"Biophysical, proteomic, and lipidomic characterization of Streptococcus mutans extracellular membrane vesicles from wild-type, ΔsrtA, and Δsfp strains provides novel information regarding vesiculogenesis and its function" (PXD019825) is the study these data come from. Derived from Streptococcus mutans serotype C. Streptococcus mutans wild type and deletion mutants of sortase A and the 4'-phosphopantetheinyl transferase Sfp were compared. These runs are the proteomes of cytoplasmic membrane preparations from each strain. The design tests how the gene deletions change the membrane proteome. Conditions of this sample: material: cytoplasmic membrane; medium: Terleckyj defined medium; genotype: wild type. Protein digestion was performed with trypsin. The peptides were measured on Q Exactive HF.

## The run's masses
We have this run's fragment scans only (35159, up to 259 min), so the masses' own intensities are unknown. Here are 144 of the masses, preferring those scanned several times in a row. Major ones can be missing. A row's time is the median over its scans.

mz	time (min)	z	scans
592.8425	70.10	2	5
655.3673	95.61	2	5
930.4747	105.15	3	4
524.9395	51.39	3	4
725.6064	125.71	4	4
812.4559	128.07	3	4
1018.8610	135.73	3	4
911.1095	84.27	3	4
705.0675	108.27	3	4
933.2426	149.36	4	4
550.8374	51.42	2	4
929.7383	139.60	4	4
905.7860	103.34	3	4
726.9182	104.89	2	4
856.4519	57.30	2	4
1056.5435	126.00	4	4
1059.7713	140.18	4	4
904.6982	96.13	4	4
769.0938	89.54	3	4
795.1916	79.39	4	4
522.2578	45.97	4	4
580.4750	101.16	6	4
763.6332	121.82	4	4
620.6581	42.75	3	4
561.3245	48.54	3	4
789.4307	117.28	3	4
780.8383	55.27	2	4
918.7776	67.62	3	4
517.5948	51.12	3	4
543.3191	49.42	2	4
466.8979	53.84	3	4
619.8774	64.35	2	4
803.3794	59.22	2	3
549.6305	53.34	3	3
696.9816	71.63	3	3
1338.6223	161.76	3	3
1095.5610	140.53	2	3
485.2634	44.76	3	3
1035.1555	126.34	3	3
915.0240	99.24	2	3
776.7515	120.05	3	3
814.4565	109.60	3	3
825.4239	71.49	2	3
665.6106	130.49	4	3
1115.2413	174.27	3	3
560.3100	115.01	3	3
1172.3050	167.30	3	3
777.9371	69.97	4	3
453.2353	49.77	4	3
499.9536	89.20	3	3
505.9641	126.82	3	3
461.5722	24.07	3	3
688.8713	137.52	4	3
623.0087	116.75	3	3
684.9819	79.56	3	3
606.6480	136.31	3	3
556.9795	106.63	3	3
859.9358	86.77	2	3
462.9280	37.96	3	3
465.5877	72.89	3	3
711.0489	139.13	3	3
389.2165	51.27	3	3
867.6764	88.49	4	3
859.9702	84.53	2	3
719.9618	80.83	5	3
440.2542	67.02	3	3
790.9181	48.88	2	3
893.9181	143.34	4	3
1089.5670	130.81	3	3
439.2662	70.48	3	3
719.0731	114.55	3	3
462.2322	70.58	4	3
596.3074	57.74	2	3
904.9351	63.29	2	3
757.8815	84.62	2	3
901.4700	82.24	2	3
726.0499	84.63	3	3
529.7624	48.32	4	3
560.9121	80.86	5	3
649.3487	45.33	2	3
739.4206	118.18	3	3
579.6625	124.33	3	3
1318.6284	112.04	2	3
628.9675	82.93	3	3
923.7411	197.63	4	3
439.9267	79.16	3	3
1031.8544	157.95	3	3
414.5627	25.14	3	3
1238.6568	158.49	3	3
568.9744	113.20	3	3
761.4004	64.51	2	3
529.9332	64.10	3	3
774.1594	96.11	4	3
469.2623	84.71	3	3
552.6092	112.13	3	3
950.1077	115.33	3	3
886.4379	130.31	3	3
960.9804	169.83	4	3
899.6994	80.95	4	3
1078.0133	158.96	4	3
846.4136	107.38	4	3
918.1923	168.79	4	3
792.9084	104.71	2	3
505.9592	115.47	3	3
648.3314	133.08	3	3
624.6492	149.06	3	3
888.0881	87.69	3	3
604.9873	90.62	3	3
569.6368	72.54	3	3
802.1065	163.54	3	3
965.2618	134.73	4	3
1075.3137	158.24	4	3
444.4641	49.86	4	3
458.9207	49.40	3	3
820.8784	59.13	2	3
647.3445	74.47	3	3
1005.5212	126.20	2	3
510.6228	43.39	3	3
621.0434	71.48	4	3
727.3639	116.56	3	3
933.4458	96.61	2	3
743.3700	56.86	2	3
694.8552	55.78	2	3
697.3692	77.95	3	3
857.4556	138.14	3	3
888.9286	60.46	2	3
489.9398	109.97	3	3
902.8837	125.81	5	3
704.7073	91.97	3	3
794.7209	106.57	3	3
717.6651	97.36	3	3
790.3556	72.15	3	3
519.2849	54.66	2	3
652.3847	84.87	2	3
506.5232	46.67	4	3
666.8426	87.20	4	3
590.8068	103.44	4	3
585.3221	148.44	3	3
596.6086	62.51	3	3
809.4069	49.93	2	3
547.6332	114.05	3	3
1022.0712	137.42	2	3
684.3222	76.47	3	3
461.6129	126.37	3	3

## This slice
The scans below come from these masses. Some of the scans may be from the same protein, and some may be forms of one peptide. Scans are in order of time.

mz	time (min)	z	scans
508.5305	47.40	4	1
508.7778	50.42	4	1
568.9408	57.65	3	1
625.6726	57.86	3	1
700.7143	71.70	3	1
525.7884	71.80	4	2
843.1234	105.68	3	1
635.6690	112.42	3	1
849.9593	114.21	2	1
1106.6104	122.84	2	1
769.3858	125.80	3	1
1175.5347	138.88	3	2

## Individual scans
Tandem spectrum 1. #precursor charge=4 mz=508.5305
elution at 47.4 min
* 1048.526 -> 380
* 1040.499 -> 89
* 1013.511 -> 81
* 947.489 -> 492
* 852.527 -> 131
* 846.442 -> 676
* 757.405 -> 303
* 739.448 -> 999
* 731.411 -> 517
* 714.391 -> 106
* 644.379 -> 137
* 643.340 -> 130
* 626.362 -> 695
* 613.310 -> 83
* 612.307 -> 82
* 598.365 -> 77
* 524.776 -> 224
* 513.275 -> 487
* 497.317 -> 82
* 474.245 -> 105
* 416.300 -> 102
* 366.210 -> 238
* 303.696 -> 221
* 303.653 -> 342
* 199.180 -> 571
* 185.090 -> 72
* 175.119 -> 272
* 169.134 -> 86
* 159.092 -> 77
What it could be:
#1 IINRLELMTTDSNNLKR | 99%
Explained peaks: y1 175.119, a2 199.180, y6 2+ 366.210, y3 416.300, y8 2+ 474.245, b4 497.317, int. NRLE 513.275, y9 2+ 524.776, y5 644.379, y6-NH3 714.391, y6 731.411, b6 739.448, y7 846.442, b7 852.527, y8 947.489, y9 1048.526

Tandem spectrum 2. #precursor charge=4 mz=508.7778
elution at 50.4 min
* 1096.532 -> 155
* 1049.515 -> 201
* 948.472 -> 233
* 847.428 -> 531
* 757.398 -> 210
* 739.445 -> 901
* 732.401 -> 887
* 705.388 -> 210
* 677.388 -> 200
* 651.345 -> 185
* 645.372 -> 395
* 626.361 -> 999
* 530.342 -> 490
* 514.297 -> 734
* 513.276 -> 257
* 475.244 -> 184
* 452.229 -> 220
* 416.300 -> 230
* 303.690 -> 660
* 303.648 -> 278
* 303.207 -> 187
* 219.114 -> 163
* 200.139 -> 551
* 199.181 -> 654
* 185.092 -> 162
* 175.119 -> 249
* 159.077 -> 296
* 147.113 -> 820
Against scan 1, the neutral mass is about 0.99 Da heavier. Shared peaks include scan 1's b6, y1 and y3. Shifted by that mass: that scan's y5 to 645.372, y6 to 732.401, y7 to 847.428, y8 to 948.472, y9 to 1049.515.
What it could be:
#1 IINRLELMTTDSN[Deamidated]NLKR | 90%
#2 IINRLELMTTDSNN[Deamidated]LKR | 10%
Explained peaks (first sequence): y1 175.119, a2 199.181, y3-NH3 2+ 200.139, y3 416.300, int. NRLE 513.276, y4 530.342, y5 645.372, y6 732.401, b6 739.445, y7 847.428, y8 948.472, y9 1049.515

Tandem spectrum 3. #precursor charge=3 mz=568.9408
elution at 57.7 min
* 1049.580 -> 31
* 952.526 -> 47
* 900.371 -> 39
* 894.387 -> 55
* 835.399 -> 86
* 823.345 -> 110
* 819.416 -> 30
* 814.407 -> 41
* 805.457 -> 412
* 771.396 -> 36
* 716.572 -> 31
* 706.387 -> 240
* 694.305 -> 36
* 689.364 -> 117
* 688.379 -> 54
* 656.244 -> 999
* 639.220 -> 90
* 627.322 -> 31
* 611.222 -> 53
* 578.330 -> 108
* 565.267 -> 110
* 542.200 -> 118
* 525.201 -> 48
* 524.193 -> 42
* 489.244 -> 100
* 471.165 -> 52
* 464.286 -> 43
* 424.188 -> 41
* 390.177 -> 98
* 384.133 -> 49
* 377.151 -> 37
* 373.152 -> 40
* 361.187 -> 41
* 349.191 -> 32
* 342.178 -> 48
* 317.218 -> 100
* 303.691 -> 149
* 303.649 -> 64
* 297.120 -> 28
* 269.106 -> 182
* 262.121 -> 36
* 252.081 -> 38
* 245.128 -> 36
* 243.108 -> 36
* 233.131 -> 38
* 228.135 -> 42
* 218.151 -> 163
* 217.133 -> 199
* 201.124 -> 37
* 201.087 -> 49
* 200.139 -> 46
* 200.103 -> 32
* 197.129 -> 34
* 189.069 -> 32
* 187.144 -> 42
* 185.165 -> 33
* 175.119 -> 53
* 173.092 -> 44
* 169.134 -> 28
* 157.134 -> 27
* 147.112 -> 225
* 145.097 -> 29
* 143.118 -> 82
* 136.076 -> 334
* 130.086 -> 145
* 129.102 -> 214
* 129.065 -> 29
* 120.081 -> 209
What it could be:
#1 MHDSANPFVQNFVAK | 90%
Explained peaks: imm(F) 120.081, y1-H2O 129.102, y1-NH3 130.086, y1 147.112, y2-H2O 200.139, y2-NH3 201.124, int. PF-CO 217.133, y2 218.151, int. VQ 228.135, int. QN 243.108, int. PF 245.128, b2 269.106, y3 317.218, int. VQN 342.178, int. NFV 361.187, b7 2+ 377.151, b3 384.133, int. QNF 390.177, y4 464.286, b4 471.165, int. FVQN 489.244, b5-H2O 524.193, b5 542.200, y5 578.330, b6-NH3 639.220, b6 656.244, y6-NH3 689.364, y6 706.387, y7 805.457, b8 900.371, y8 952.526, y9 1049.580

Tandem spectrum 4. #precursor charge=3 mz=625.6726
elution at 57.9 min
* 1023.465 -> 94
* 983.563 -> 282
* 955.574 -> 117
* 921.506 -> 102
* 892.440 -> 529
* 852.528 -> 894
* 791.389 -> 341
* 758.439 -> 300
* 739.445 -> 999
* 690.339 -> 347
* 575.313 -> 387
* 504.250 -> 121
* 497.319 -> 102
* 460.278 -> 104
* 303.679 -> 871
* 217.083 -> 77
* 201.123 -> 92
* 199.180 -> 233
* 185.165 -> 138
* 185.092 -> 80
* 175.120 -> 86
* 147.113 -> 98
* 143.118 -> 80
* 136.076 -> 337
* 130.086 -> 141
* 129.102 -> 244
Relative to scan 1, the neutral mass is about 156.10 Da lighter. Recurring here: that scan's b4, b6 and b7. Moved by the same mass: scan 1's y6 to 575.313 (y5 here), y7 to 690.339 (y6 here), y8 to 791.389 (y7 here), y9 to 892.440 (y8 here).
What it could be:
#1 IINRLELMTTDSNNLK | 99%
Explained peaks: y1-H2O 129.102, y1-NH3 130.086, y1 147.113, a2 199.180, int. TD 217.083, b4 497.319, y5 575.313, y6 690.339, b6 739.445, y7 791.389, b7 852.528, y8 892.440, a8 955.574, b8 983.563, y9 1023.465

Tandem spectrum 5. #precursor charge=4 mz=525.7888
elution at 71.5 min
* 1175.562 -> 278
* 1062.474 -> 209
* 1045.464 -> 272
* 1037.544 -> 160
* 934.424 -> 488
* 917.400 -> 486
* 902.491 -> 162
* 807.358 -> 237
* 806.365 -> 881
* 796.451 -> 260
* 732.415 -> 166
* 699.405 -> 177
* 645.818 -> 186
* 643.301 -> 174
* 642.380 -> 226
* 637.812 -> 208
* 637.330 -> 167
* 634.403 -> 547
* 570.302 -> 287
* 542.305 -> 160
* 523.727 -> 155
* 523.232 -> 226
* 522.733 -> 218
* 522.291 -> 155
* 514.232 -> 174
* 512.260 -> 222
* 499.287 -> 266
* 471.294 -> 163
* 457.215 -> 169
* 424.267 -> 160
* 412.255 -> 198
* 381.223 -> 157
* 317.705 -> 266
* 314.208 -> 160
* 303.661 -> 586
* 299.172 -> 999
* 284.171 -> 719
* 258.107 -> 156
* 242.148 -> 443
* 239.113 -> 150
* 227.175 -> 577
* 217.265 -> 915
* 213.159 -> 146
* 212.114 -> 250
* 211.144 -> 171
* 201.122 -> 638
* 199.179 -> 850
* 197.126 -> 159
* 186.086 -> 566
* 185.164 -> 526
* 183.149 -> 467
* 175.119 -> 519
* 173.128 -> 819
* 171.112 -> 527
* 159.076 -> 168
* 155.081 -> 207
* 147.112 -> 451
What it could be:
#1 LKQEISLLLQQYETEHK | 99%
Explained peaks: y1 147.112, y2 284.171, int. ISL 314.208, a4 471.294, b4 499.287, y8-H2O 2+ 522.733, y8-NH3 2+ 523.232, y5 643.301, b6 699.405, y6 806.365, y7-NH3 917.400, y7 934.424, y8-NH3 1045.464, y8 1062.474, y9 1175.562

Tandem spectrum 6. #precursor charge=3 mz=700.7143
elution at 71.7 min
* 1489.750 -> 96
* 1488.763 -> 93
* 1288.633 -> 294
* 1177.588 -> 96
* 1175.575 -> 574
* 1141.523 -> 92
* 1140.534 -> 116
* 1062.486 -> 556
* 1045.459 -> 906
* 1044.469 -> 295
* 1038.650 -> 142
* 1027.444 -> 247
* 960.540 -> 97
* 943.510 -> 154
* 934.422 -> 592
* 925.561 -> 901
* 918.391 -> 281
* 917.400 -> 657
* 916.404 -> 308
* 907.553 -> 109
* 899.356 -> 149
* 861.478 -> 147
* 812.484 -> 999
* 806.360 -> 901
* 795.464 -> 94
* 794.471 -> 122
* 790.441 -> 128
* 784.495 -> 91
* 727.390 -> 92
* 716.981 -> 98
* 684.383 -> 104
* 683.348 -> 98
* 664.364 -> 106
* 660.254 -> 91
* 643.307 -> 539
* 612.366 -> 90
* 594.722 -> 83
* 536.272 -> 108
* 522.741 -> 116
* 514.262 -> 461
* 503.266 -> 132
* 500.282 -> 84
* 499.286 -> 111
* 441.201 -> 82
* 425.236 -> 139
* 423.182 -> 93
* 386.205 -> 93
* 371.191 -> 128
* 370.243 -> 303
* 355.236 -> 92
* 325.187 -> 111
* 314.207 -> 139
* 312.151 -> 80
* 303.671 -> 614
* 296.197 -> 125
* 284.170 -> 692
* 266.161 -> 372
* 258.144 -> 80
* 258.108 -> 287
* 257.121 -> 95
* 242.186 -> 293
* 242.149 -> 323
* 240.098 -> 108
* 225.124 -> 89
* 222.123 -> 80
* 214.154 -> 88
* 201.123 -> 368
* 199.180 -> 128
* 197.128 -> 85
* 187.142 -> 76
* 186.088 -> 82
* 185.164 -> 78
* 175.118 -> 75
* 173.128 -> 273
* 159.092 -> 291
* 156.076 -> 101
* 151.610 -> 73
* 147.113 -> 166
The same neutral mass as scan 5, in a different charge state and at about the same time. Shared peaks include scan 5's b4, y1, y2, y5, y6, y7, y8 and y9.
What it could be:
#1 LKQEISLLLQQYETEHK | 99%
Explained peaks: y1 147.113, int. IS-CO 173.128, int. IS 201.123, int. LQ-CO 214.154, int. QE-H2O 240.098, int. LQ 242.149, b2 242.186, int. QQ 257.121, int. QE 258.108, y2-H2O 266.161, y2 284.170, int. ISL-H2O 296.197, int. ISL 314.207, b3 370.243, int. QEI 371.191, int. KQE 386.205, b4 499.286, y4 514.262, y8-H2O 2+ 522.741, b5 612.366, y5 643.307, b7-H2O 794.471, b7-NH3 795.464, y6 806.360, b7 812.484, b8-H2O 907.553, y7-H2O 916.404, y7-NH3 917.400, b8 925.561, y7 934.422, b9 1038.650, y8-H2O 1044.469, y8-NH3 1045.459, y8 1062.486, y9 1175.575, y10 1288.633, y12 1488.763

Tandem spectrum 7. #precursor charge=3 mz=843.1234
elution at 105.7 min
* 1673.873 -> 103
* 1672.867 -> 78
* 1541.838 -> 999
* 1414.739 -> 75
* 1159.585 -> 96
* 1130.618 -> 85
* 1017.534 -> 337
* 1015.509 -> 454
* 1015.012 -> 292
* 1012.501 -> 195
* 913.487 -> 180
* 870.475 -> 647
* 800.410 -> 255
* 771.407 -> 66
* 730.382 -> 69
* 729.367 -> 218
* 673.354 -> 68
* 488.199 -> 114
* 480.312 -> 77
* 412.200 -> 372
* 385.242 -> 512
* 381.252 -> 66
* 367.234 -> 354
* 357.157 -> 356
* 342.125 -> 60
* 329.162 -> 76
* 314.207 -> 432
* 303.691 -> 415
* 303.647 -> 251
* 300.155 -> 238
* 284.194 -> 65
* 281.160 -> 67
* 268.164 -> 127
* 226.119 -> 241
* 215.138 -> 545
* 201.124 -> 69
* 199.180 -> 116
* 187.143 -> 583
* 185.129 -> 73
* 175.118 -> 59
What it could be:
#1 TIVALPGAMMPSGGLIFPGNLRGEK as its M+1 isotope | 90%
Explained peaks: int. AL 185.129, a2 187.143, b2 215.138, int. PGA 226.119, int. LPG 268.164, int. IVA 284.194, b3 314.207, int. PGAM 357.157, b4-H2O 367.234, b4 385.242, b5-H2O 480.312, int. PGAMM 488.199, y15 2+ 771.407, y8 870.475, y20 2+ 1015.012, y20 2+ isotope 1015.509, y9 1017.534, y10 1130.618, y15 1541.838, y16 1672.867, y16 isotope 1673.873

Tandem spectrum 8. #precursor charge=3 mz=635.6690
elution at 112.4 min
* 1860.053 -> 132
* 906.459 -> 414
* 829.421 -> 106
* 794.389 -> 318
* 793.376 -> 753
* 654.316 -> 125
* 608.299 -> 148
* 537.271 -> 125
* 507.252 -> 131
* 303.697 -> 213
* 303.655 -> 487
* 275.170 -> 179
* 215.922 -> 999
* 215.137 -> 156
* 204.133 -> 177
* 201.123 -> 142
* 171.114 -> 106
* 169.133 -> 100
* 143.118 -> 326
What it could be:
#1 GIIELSTDAVIGQAFDAGK | 90%
Explained peaks: a2 143.118, b2 171.114, int. LS 201.123, y2 204.133, y3 275.170, y5 537.271, y6 608.299, y8 793.376, b8 829.421, y9 906.459

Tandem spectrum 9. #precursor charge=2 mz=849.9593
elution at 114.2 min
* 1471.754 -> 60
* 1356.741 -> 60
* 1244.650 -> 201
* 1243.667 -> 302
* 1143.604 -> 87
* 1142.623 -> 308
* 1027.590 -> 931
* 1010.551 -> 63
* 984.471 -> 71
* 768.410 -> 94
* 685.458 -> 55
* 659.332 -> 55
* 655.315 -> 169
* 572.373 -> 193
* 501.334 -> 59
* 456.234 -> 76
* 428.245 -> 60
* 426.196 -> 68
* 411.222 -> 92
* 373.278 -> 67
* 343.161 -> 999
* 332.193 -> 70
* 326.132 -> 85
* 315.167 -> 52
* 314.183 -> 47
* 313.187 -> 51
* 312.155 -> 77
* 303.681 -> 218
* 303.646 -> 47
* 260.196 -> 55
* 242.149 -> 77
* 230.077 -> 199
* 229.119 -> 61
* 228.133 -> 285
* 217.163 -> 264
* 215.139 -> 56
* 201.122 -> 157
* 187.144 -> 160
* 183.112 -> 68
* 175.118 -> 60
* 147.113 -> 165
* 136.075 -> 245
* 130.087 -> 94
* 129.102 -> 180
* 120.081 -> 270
What it could be:
#1 INDLTDPNMLAQLLK | 75%
Explained peaks: y1-H2O 129.102, y1-NH3 130.087, y1 147.113, int. LT-CO 187.144, int. DL-CO 201.122, int. LT 215.139, b2 228.133, int. DL 229.119, int. ND 230.077, int. QL 242.149, y2 260.196, int. LAQ 313.187, a3 315.167, b3-NH3 326.132, b3 343.161, y3 373.278, a4 428.245, b4 456.234, y4 501.334, y5 572.373, int. PNMLAQ 655.315, y6 685.458, y9-NH3 1010.551, y9 1027.590, y10 1142.623, y11 1243.667, y12 1356.741, y13 1471.754

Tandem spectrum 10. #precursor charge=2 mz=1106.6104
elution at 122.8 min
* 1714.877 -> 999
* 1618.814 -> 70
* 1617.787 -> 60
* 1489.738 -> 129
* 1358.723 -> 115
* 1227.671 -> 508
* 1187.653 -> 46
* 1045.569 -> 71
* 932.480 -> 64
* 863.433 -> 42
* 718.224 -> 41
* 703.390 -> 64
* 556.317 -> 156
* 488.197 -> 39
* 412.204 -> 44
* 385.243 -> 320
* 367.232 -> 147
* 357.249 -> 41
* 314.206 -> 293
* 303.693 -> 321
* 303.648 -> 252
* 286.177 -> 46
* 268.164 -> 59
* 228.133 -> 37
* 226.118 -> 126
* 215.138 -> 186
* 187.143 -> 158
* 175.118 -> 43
What it could be:
#1 TIVALPGAMMPSGGLIFPGNLR | 90%
Explained peaks: y1 175.118, a2 187.143, b2 215.138, int. PGA 226.118, int. NL 228.133, int. LPG 268.164, b3 314.206, a4 357.249, b4-H2O 367.232, b4 385.243, int. PGAMM 488.197, y5 556.317, y6 703.390, y12 1227.671, y13 1358.723, y17 1714.877

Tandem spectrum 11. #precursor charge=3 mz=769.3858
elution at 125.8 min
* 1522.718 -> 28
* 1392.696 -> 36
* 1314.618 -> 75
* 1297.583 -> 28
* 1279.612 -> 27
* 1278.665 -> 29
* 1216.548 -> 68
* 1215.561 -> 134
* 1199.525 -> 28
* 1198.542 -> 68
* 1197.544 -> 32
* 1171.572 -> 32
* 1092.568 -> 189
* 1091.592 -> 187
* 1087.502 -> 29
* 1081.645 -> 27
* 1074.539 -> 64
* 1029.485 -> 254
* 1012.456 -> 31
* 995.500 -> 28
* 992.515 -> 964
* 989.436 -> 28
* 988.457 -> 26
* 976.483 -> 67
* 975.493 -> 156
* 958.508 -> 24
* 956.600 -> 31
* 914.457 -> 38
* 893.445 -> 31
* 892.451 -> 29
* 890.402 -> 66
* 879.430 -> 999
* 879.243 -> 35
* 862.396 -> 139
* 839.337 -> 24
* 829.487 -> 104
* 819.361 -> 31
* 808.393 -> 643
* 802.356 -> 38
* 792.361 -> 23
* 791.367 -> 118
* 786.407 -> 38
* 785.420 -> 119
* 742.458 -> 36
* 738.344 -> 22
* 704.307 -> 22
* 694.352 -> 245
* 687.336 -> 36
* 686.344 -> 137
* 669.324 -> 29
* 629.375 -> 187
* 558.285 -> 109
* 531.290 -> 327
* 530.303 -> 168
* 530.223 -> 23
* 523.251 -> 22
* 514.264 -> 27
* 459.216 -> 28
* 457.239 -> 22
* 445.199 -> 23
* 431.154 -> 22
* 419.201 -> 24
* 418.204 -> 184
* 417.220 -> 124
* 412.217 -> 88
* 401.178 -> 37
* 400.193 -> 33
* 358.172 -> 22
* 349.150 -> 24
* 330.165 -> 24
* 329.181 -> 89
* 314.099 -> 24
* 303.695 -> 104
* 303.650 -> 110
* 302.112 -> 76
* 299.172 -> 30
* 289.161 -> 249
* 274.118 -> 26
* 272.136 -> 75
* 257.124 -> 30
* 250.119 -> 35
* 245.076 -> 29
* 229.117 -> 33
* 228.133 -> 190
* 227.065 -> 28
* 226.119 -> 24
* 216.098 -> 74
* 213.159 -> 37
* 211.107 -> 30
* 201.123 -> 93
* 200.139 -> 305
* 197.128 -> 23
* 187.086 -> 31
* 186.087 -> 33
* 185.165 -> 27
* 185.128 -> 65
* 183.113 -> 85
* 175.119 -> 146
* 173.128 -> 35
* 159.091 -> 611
What it could be:
#1 NLTTQQVEDWVIANYLENR | 99%
Explained peaks: imm(W) 159.091, y1 175.119, int. IA 185.128, int. VI-CO 185.165, int. AN 186.087, a2 200.139, int. VE-CO 201.123, b2-NH3 211.107, int. VI 213.159, int. ED-H2O 227.065, b2 228.133, int. VE 229.117, int. ED 245.076, int. QQ 257.124, y2-NH3 272.136, int. DW-CO 274.118, y2 289.161, int. IAN 299.172, int. DW 302.112, b3 329.181, int. ANY 349.150, int. TQQ 358.172, y3-H2O 400.193, y3-NH3 401.178, b4-H2O 412.217, y3 418.204, int. EDW 431.154, int. TQQV 457.239, int. TTQQ 459.216, y4-NH3 514.264, int. VEDW 530.223, y4 531.290, b5 558.285, b6-NH3 669.324, b6 686.344, y5 694.352, b7 785.420, y6-NH3 791.367, y6 808.393, y7-NH3 862.396, y7 879.430, b8 914.457, y8-NH3 975.493, y8 992.515, b9-NH3 1012.456, b9 1029.485, y9 1091.592, b10-H2O 1197.544, b10-NH3 1198.542, b10 1215.561, y11 1392.696

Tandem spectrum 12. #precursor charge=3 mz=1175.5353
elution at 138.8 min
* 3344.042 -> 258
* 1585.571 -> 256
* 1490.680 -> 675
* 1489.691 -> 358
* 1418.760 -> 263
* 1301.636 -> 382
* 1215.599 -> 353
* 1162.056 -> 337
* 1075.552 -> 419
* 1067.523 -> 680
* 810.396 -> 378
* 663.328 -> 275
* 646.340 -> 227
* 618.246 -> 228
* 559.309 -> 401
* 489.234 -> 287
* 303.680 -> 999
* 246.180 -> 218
What it could be: none found

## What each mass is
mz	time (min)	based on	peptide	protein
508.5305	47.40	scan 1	IINRLELMTTDSNNLKR	DUF1797 family protein (Q8DVC8)
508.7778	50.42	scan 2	IINRLELMTTDSN[Deamidated]NLKR (site uncertain)	DUF1797 family protein (Q8DVC8)
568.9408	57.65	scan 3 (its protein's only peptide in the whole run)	MHDSANPFVQNFVAK	LytR family transcriptional regulator (A0AAX1K4A1) (rests on one peptide)
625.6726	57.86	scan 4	IINRLELMTTDSNNLK	DUF1797 family protein (Q8DVC8)
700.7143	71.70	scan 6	LKQEISLLLQQYETEHK	DUF4391 domain-containing protein (A0AAX1K4G0)
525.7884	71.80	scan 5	LKQEISLLLQQYETEHK	DUF4391 domain-containing protein (A0AAX1K4G0)
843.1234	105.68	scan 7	TIVALPGAMMPSGGLIFPGNLRGEK as its M+1 isotope	DUF4479 and tRNA-binding domain-containing protein (A0AAX1K243)
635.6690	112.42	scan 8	GIIELSTDAVIGQAFDAGK	DUF4479 and tRNA-binding domain-containing protein (A0AAX1K243)
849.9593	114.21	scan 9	INDLTDPNMLAQLLK (uncertain)	-
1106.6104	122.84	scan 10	TIVALPGAMMPSGGLIFPGNLR	DUF4479 and tRNA-binding domain-containing protein (A0AAX1K243)
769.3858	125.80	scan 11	NLTTQQVEDWVIANYLENR	DUF4391 domain-containing protein (A0AAX1K4G0)
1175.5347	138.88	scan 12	not assigned	-

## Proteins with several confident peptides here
- Scans 1, 2 and 4: 2 peptides of DUF1797 family protein (SMU_564, Q8DVC8). These scans cover residues 8-24 of its 76 residues.
- Scans 5, 6 and 11: 2 peptides of DUF4391 domain-containing protein (IGS65_002690, A0AAX1K4G0). These scans cover residues 46-62 and 280-298 of its 378 residues.
- Scans 7, 8 and 10: 3 peptides of DUF4479 and tRNA-binding domain-containing protein (IGS65_008790, A0AAX1K243). These scans cover residues 141-165 and 186-204 of its 208 residues.